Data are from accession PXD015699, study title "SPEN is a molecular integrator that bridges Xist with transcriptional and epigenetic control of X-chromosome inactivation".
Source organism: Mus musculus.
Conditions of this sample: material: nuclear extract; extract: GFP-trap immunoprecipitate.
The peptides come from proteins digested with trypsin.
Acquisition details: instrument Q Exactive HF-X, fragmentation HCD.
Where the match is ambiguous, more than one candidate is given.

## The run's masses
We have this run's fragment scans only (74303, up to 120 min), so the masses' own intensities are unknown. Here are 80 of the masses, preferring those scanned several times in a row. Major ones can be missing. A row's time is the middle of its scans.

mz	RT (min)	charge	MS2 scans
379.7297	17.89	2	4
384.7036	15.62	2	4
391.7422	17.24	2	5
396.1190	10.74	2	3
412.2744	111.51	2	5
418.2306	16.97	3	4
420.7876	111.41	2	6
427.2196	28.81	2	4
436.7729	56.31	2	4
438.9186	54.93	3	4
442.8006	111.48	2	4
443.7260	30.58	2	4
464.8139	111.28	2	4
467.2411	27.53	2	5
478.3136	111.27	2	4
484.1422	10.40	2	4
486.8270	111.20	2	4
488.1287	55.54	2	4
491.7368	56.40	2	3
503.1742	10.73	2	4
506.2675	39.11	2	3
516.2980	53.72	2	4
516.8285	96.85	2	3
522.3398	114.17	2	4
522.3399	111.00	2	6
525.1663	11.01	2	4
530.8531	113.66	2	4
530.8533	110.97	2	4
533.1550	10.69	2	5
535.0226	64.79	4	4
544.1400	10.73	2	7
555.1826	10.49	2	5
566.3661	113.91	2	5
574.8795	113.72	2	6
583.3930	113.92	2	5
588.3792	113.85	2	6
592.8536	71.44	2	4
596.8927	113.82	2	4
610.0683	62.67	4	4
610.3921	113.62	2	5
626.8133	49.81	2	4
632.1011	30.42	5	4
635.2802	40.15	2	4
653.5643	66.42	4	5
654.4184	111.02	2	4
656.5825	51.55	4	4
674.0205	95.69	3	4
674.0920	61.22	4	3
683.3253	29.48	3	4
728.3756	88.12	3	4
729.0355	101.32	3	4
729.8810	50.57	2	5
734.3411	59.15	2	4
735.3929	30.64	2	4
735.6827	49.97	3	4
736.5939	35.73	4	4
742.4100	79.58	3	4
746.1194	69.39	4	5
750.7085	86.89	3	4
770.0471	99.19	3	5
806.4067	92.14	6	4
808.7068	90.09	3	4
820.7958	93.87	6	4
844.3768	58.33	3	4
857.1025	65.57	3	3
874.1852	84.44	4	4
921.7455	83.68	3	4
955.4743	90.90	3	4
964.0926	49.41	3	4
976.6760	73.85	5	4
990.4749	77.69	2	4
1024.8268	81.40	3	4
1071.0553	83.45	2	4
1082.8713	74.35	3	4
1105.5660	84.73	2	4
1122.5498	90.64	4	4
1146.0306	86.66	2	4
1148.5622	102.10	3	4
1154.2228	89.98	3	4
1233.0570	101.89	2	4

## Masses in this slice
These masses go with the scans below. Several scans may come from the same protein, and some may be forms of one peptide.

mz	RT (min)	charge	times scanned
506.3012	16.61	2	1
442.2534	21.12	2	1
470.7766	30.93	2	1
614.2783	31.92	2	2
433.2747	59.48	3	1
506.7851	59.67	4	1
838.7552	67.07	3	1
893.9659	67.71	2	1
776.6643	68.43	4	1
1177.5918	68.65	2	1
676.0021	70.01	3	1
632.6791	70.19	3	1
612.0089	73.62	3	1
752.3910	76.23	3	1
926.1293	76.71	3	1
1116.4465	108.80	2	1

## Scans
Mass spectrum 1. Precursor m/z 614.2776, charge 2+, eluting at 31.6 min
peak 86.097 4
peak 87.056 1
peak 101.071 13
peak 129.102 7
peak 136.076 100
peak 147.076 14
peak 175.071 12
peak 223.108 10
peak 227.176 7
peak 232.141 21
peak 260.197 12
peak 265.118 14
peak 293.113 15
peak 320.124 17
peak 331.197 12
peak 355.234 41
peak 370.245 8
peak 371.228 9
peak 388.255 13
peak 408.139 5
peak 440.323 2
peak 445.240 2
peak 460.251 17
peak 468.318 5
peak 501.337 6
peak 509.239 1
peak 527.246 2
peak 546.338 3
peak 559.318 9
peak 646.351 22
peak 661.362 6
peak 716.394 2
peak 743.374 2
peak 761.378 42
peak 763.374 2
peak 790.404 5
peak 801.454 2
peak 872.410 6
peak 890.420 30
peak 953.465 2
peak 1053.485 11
Peak annotations: no assignments
Proposed peptides: unidentified

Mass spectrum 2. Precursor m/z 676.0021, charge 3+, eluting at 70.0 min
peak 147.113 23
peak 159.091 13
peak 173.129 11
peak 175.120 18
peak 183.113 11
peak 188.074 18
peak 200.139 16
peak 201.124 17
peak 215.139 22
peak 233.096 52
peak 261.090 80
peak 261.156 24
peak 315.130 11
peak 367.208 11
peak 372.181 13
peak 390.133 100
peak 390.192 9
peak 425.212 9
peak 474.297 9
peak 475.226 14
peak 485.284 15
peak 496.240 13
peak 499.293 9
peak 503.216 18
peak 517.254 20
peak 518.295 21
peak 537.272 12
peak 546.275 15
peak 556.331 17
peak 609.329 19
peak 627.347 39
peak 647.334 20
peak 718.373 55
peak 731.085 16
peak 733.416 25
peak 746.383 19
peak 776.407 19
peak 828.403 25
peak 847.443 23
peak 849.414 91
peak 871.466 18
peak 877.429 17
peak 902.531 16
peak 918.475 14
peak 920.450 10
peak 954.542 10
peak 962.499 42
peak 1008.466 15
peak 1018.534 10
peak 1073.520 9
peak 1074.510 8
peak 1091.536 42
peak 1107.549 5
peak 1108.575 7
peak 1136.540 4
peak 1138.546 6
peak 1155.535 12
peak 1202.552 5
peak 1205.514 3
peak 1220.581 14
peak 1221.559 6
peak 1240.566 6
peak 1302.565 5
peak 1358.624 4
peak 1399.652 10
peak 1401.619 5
Peak annotations:
147.113,y1
496.240,y4
609.329,y5
746.383,y6
877.429,y7
1008.466,y8
1155.535,y9
1399.652,y11
200.139,b2
627.347,b6
871.466,b8
1018.534,b9
183.113,b2-NH3
425.212,b4-H2O
Proposed peptides:
* KAQDALPFFMMHLGYEK (high)
Source protein: Cytoskeleton-associated protein 5 (Ckap5, A2AGT5)

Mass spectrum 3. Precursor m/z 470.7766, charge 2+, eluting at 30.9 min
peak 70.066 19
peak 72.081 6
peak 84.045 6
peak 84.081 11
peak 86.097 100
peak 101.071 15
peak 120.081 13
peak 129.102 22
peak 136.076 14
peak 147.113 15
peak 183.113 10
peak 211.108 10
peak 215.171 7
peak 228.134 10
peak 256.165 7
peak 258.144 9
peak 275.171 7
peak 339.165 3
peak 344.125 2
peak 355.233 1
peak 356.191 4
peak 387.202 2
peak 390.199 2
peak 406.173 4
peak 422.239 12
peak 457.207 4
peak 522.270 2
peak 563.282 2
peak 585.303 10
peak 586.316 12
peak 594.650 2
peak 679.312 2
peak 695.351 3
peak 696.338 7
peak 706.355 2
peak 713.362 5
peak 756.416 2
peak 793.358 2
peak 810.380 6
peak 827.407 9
Peak annotations:
147.113,y1
390.199,y3
586.316,y5
756.416,y7
256.165,b3
355.233,b4
129.102,y1-H2O
70.066,immonium P
72.081,immonium V
84.045,immonium E-H2O
84.081,immonium K-NH3
86.097,immonium L/I
Proposed peptides:
* IAAVPVENK (medium)
Source protein: Developmental pluripotency-associated protein 3 (Dppa3, Q8QZY3), if the peptide is right
Likely interfering peptide: LNQYFQK (2+), giving b2 228.134, y2 275.171, b3 356.191, y3 422.239, y4 585.303, y5 713.362, y6 827.407

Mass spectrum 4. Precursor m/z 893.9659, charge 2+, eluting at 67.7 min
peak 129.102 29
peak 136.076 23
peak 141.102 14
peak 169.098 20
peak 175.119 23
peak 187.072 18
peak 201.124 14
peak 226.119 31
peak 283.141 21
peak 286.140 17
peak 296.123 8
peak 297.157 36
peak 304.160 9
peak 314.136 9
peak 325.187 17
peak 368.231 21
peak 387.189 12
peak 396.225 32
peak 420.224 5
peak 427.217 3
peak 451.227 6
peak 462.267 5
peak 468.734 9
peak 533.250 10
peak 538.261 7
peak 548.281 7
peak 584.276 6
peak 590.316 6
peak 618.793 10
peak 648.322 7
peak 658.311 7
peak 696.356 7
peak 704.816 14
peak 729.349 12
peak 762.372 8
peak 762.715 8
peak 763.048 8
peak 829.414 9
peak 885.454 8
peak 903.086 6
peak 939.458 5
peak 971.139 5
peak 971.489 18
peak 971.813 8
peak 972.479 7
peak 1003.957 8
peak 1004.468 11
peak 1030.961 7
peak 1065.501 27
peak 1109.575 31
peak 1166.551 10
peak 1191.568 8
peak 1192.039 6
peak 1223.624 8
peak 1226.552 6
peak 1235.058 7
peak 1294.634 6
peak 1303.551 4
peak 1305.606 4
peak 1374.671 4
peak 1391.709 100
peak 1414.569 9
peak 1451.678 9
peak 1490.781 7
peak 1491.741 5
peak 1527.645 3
Peak annotations:
175.119,y1
1109.575,y9
1223.624,y10
1391.709,y12
696.356,y12²⁺
1490.781,y13
169.098,b2
297.157,b3
396.225,b4
1374.671,y12-NH3
141.102,a2
368.231,a4
885.454,prec-NH3²⁺
283.141,internal PAN
325.187,internal PQV
Proposed peptides:
* APQVPANPQFFSLSQR (high)
Source protein: Uncharacterized protein (8030474K03Rik, Q8BZY1)

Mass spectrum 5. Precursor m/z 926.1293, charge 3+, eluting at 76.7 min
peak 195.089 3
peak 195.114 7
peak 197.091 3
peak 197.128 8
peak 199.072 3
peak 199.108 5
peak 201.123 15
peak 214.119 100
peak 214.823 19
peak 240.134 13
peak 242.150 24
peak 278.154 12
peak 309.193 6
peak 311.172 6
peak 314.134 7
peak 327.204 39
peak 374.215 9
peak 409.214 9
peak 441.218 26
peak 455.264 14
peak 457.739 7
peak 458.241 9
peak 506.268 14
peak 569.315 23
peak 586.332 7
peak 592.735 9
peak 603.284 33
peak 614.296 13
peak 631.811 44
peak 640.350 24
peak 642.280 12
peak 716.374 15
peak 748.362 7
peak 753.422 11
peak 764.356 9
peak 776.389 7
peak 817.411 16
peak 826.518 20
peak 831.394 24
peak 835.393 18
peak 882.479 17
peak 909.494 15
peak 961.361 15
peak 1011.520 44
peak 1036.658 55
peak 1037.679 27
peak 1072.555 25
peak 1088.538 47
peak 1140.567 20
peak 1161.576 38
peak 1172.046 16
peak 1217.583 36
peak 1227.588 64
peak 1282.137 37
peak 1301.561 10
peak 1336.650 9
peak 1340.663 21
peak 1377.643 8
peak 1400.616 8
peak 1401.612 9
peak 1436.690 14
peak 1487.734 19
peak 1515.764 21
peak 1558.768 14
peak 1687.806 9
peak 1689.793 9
Peak annotations:
278.154,y2
441.218,y3
569.315,y4
640.350,y5
753.422,y6
882.479,y7
1011.520,y8
506.268,y8²⁺
1140.567,y9
1227.588,y10
614.296,y10²⁺
1340.663,y11
1487.734,y12
1558.768,y13
1687.806,y14
1161.576,y19²⁺
1282.137,y21²⁺
214.119,b2
327.204,b3
455.264,b4
1436.690,b12
197.091,b2-NH3
309.193,b3-H2O
201.123,internal IS
242.150,internal LQ
Proposed peptides:
* NVLQFTEEKEAFISEEEIAKYMK (high)
Source protein: Chromosome alignment-maintaining phosphoprotein 1 (Champ1, Q8K327)

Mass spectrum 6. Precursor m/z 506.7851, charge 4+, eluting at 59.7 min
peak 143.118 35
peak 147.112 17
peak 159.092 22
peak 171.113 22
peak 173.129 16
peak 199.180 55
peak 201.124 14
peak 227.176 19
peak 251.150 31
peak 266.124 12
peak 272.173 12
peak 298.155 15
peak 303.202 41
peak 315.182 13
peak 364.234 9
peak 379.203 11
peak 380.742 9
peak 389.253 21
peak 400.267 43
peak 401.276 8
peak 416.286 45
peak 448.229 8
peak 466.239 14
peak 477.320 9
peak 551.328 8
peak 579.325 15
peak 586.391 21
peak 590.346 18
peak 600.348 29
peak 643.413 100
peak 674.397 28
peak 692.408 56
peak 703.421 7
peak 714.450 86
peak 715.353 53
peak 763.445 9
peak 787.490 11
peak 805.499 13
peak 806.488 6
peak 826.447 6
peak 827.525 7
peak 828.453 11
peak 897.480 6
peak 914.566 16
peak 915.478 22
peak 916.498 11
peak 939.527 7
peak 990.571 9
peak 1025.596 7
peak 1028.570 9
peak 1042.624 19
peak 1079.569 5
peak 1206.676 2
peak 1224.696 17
Peak annotations:
147.112,y1
400.267,y3
600.348,y5
828.453,y7
915.478,y8
1028.570,y9
1224.696,y11
551.328,y14³⁺
171.113,b2
897.480,b8
939.527,b17²⁺
1206.676,y11-H2O
143.118,a2
159.092,immonium W
Proposed peptides:
* VASDIWKPVLSIDAEPRK (high)
Source protein: Chromosome alignment-maintaining phosphoprotein 1 (Champ1, Q8K327)
Likely interfering peptide: LLIHQSLAGGIIGVK (3+), giving b2 227.176, y3 303.202, y4 416.286, b4 477.320, y6 586.391, y7 643.413, b6 692.408, y8 714.450, b7 805.499, y10 914.566, b10 990.571, y11 1042.624

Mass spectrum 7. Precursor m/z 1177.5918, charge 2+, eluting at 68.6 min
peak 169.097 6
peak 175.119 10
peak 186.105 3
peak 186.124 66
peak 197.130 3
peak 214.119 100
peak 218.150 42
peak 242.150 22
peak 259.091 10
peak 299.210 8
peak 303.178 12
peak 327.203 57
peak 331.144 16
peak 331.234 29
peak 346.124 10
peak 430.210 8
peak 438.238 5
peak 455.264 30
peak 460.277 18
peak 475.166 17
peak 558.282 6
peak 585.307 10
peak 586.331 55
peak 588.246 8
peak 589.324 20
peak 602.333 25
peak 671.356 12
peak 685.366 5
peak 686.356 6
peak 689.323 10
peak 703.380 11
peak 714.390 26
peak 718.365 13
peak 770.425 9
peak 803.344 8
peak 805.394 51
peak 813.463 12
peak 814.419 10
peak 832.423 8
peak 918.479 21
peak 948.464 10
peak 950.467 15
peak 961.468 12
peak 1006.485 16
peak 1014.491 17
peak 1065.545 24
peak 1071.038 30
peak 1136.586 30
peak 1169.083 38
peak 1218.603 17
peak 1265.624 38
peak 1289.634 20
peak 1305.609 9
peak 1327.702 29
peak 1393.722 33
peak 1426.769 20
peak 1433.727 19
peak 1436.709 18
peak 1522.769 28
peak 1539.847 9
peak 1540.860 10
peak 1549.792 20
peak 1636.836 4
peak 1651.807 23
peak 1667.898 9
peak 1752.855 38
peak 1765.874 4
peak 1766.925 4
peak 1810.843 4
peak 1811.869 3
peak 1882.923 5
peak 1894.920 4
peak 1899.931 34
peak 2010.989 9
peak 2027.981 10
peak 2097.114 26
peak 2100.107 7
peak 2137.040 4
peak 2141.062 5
Relative to scan 5, the neutral mass is about 422.20 Da lighter. The peaks in common include scan 5's b2, b3, b4 and b12. Moved by the same mass: that scan's y5 to 218.150 (y2 here), y6 to 331.234 (y3 here), y7 to 460.277 (y4 here), y8 to 589.324 (y5 here), y9 to 718.365 (y6 here).
Peak annotations:
218.150,y2
331.234,y3
460.277,y4
589.324,y5
718.365,y6
805.394,y7
918.479,y8
1065.545,y9
1136.586,y10
1265.624,y11
1393.722,y12
1522.769,y13
1651.807,y14
1752.855,y15
1899.931,y16
950.467,y16²⁺
2027.981,y17
1014.491,y17²⁺
2141.062,y18
1071.038,y18²⁺
214.119,b2
327.203,b3
455.264,b4
602.333,b5
703.380,b6
832.423,b7
961.468,b8
1218.603,b10
1289.634,b11
1436.709,b12
1549.792,b13
1636.836,b14
1765.874,b15
1894.920,b16
2137.040,b18
438.238,b4-NH3
585.307,b5-NH3
685.366,b6-H2O
686.356,b6-NH3
814.419,b7-H2O
186.124,a2
299.210,a3
1169.083,prec-NH3²⁺
242.150,internal LQ
259.091,internal EE
346.124,internal SEE
475.166,internal SEEE
Proposed peptides:
* NVLQFTEEKEAFISEEEIAK (high)
Source protein: Chromosome alignment-maintaining phosphoprotein 1 (Champ1, Q8K327)

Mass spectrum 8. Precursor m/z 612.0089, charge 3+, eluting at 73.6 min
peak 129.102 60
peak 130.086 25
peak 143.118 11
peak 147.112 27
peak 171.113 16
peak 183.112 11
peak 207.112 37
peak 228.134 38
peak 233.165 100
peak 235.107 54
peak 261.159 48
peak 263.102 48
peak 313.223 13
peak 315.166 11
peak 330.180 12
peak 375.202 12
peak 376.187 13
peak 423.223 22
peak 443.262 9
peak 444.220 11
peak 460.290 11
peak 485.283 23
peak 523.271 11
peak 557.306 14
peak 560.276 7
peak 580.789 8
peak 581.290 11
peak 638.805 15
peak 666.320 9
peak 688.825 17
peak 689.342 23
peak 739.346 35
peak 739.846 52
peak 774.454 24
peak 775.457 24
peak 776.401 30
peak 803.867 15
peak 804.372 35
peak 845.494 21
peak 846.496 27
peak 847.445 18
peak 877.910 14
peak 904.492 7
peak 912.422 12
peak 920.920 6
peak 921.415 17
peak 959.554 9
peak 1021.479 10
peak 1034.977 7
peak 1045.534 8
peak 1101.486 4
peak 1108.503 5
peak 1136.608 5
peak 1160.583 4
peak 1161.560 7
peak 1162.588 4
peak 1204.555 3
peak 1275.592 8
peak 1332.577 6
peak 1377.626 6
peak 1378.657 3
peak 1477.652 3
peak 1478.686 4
Peak annotations: no assignments
Proposed peptides: no reliable match

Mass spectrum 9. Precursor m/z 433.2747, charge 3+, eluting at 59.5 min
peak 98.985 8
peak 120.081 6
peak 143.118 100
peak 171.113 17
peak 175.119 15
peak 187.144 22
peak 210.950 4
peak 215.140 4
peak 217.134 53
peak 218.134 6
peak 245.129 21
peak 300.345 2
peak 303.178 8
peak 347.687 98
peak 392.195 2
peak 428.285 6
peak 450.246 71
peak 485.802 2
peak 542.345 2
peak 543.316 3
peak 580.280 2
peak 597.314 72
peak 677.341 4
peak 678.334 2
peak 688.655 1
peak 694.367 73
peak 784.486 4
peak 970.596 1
Peak annotations:
428.285,y4
543.316,y5
970.596,y9
485.802,y9²⁺
542.345,y10²⁺
215.140,b2
187.144,a2
Proposed peptides:
* TLLSVLKDPIAK (fairly high)
Source protein: Developmental pluripotency-associated protein 3 (Dppa3, Q8QZY3)

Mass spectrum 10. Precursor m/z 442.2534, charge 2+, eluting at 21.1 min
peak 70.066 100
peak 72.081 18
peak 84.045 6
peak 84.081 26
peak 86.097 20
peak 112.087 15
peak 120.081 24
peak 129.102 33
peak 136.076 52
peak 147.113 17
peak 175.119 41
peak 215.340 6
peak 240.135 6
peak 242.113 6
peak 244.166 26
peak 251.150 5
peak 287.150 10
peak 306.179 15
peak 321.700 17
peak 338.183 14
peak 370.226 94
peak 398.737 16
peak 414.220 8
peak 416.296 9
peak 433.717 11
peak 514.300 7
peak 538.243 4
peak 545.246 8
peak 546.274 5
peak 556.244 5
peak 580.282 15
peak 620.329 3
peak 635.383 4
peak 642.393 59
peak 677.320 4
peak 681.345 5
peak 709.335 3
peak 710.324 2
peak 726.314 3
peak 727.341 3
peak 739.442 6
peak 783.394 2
Peak annotations:
147.113,y1
416.296,y3
642.393,y5
321.700,y5²⁺
739.442,y6
370.226,y6²⁺
398.737,y7²⁺
242.113,b3
129.102,y1-H2O
70.066,immonium P
84.045,immonium E-H2O
84.081,immonium K-NH3
86.097,immonium L/I
112.087,immonium R-NH3
Proposed peptides:
* SGPPELRK (fairly high)
Source protein: Chromosome alignment-maintaining phosphoprotein 1 (Champ1, Q8K327)

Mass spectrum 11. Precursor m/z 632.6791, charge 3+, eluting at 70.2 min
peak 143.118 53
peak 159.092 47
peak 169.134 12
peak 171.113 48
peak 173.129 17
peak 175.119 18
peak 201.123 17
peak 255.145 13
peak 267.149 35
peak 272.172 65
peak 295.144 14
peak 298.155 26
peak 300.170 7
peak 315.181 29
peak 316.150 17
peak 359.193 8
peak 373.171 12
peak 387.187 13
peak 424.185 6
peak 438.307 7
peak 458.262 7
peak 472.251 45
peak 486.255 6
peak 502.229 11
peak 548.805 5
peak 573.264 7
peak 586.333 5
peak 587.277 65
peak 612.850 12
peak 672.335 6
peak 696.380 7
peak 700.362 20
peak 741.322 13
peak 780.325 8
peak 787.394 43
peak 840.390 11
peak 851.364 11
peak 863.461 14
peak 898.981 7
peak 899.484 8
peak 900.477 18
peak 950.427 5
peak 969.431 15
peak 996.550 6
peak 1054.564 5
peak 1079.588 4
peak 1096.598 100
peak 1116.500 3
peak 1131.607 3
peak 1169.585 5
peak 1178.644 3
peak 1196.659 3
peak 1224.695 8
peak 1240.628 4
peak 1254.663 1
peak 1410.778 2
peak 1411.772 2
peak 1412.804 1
Against scan 6, the neutral mass is about 128.10 Da lighter. Recurring here: scan 6's b2. Shifted by that mass: that scan's y3 to 272.172 (y2 here), y5 to 472.251 (y4 here), y7 to 700.362 (y6 here), y8 to 787.394 (y7 here), y9 to 900.477 (y8 here).
Peak annotations:
175.119,y1
272.172,y2
472.251,y4
587.277,y5
700.362,y6
787.394,y7
900.477,y8
1096.598,y10
548.805,y10²⁺
1224.695,y11
612.850,y11²⁺
1410.778,y12
863.461,y15²⁺
898.981,y16²⁺
171.113,b2
373.171,b4
486.255,b5
672.335,b6
996.550,b9
1196.659,b11
255.145,y2-NH3
143.118,a2
458.262,a5
173.129,internal LS-CO
201.123,internal LS
300.170,internal IW
315.181,internal WK
316.150,internal SDI
387.187,internal ASDI
438.307,internal KPVL
502.229,internal SDIW
159.092,immonium W
899.484,y16²⁺ isotope
1411.772,y12 isotope
Proposed peptides:
* VASDIWKPVLSIDAEPR (high)
Source protein: Chromosome alignment-maintaining phosphoprotein 1 (Champ1, Q8K327)

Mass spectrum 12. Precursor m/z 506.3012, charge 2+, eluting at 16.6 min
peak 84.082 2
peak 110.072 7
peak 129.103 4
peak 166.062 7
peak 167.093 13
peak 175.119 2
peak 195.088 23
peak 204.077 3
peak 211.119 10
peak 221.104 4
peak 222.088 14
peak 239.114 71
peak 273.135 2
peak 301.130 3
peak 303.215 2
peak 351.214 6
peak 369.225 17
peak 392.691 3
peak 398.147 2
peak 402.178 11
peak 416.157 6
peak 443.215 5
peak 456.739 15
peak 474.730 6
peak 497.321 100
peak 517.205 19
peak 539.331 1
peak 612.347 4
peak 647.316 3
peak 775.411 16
Peak annotations:
175.119,y1
539.331,y5
369.225,y7-NH3²⁺
84.082,immonium K-NH3
Proposed peptides:
* KESKPLPGR (fairly high)
Source protein: Cytoskeleton-associated protein 5 (Ckap5, A2AGT5)

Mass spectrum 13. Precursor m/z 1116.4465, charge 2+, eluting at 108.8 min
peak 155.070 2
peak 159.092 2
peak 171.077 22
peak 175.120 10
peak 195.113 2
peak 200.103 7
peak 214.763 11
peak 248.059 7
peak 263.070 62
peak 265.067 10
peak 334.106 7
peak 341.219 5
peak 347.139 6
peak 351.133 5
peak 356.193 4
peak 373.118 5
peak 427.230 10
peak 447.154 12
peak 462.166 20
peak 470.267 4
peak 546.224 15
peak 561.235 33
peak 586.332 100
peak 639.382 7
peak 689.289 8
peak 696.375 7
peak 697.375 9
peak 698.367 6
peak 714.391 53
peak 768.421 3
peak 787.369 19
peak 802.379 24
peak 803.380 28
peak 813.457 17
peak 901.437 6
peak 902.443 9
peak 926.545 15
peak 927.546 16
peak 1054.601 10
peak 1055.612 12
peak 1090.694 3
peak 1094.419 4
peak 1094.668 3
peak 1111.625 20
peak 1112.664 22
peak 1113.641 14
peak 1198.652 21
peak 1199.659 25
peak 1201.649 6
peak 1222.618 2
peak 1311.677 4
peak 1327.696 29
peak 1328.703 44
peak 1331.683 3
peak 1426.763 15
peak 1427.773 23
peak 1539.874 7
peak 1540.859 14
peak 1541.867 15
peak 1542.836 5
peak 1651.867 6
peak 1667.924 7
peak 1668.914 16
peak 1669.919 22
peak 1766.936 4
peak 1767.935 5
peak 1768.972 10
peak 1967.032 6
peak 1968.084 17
Peak annotations: no assignments
Proposed peptides: not identified

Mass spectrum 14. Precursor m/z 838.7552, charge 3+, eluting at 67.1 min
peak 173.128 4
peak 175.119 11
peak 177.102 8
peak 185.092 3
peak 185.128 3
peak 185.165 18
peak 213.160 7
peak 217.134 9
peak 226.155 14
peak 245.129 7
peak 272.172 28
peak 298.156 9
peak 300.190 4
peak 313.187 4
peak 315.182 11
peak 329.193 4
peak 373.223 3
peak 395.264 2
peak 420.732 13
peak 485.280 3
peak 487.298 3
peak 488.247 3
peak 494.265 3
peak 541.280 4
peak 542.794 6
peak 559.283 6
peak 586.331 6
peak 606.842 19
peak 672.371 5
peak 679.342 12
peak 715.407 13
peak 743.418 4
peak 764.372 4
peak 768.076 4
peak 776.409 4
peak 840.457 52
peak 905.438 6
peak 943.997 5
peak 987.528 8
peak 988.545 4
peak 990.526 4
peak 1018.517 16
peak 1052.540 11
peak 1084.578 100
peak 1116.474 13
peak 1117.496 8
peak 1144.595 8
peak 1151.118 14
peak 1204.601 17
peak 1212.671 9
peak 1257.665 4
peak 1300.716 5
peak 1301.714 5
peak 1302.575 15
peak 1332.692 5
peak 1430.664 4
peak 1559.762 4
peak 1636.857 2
Peak annotations:
175.119,y1
272.172,y2
488.247,y4
559.283,y5
672.371,y6
840.457,y8
420.732,y8²⁺
987.528,y9
494.265,y9²⁺
1084.578,y10
542.794,y10²⁺
1212.671,y11
606.842,y11²⁺
226.155,b2
313.187,b3
1302.575,b11
1430.664,b12
764.372,b13²⁺
1052.540,y19-H3PO4²⁺
1144.595,y21-H3PO4²⁺
679.342,b7-H3PO4
905.438,b9-H3PO4
1018.517,b10-H3PO4
1204.601,b11-H3PO4
1332.692,b12-H3PO4
185.092,internal PS
185.128,internal AI
217.134,internal PF-CO
245.129,internal PF
315.182,internal WK
373.223,internal KPF
Proposed peptides:
* KPSPAES[+79.9663]PELWKPFPAIASEPR (fairly high)
Source protein: Chromosome alignment-maintaining phosphoprotein 1 (Champ1, Q8K327)

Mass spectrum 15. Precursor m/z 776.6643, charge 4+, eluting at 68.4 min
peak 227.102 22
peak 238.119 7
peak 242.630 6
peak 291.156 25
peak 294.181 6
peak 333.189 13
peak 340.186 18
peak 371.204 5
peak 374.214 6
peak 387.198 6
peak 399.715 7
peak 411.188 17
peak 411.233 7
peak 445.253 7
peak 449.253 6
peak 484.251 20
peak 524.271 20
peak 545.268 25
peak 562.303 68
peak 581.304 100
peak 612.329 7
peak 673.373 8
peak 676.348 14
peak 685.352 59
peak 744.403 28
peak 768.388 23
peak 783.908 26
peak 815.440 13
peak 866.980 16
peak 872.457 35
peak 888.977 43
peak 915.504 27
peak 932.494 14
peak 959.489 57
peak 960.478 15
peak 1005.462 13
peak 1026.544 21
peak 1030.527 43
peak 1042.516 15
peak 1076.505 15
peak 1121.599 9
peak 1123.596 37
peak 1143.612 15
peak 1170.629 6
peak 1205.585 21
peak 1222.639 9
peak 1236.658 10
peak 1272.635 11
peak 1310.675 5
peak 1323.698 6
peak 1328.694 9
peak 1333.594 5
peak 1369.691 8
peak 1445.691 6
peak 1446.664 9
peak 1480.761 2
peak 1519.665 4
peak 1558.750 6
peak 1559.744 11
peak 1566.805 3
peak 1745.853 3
Peak annotations:
371.204,y3
1005.462,y9
1076.505,y10
1272.635,y12
1369.691,y13
685.352,y13²⁺
1123.596,b10
1236.658,b11
1323.698,b12
866.980,b16²⁺
915.504,b17²⁺
676.348,y13-H2O²⁺
768.388,y15-H2O²⁺
294.181,internal PPV
Proposed peptides:
* QDDRPPLTSLLSKPAIPPVASSTDMLHSK selected as M+2 (fairly high)
Source protein: Cytoskeleton-associated protein 5 (Ckap5, A2AGT5)

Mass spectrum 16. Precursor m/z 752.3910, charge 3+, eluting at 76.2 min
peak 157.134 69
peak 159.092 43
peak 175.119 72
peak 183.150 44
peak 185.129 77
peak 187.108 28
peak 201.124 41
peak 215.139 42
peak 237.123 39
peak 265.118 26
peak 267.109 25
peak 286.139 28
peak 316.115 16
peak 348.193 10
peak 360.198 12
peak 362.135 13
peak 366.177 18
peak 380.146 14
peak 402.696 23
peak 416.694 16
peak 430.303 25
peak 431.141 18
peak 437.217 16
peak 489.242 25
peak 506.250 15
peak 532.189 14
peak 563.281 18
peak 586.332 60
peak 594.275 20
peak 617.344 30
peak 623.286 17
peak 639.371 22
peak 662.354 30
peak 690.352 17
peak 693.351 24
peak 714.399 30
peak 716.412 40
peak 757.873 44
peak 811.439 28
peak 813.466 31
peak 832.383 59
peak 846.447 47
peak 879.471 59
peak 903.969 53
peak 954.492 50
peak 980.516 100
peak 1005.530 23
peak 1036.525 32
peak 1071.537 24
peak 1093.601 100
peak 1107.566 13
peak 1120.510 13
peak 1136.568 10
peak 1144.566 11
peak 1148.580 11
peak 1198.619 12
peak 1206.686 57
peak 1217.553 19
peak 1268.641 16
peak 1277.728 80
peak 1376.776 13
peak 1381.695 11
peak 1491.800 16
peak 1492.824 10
Peak annotations:
175.119,y1
360.198,y3
489.242,y4
617.344,y5
716.412,y6
879.471,y7
980.516,y8
1093.601,y9
1206.686,y10
1277.728,y11
639.371,y11²⁺
1376.776,y12
1491.800,y13
846.447,y15²⁺
903.969,y16²⁺
954.492,y17²⁺
1071.537,y19²⁺
185.129,b2
348.193,b3
1144.566,b11-H2O
157.134,a2
215.139,internal LT
237.123,internal YT-CO
265.118,internal YT
286.139,internal DVA
316.115,internal DAE
362.135,internal YTD-H2O
380.146,internal YTD
431.141,internal DAED
Proposed peptides:
* IAYTDAEDVAILTYVKENAR (high)
Source protein: Telomeric repeat-binding factor 2-interacting protein 1 (Terf2ip, Q91VL8)

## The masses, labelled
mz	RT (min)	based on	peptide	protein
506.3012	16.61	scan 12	KESKPLPGR	Ckap5
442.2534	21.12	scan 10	SGPPELRK	Champ1
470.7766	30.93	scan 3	IAAVPVENK (uncertain)	Dppa3, if the peptide is right
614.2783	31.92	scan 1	unknown	-
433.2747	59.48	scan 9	TLLSVLKDPIAK	Dppa3
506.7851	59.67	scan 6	VASDIWKPVLSIDAEPRK	Champ1
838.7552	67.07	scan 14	KPSPAES[+79.9663]PELWKPFPAIASEPR	Champ1
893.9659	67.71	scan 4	APQVPANPQFFSLSQR	Uncharacterized protein (Q8BZY1)
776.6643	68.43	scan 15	QDDRPPLTSLLSKPAIPPVASSTDMLHSK selected as M+2	Ckap5
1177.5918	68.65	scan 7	NVLQFTEEKEAFISEEEIAK	Champ1
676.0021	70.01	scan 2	KAQDALPFFMMHLGYEK	Ckap5
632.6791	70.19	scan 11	VASDIWKPVLSIDAEPR	Champ1
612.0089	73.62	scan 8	unknown	-
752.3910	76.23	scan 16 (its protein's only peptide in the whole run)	IAYTDAEDVAILTYVKENAR	Terf2ip (rests on one peptide)
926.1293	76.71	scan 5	NVLQFTEEKEAFISEEEIAKYMK	Champ1
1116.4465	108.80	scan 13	unknown	-

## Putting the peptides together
- Scans 2, 12 and 15: 3 peptides of Cytoskeleton-associated protein 5 (Ckap5, A2AGT5). These scans cover residues 512-520, 1037-1053 and 1953-1981 of its 2032 residues.
- Scans 5, 6, 7, 10, 11 and 14: 6 peptides of Chromosome alignment-maintaining phosphoprotein 1 (Champ1, Q8K327). These scans cover residues 270-291, 381-388, 500-517 and 671-693 of its 802 residues.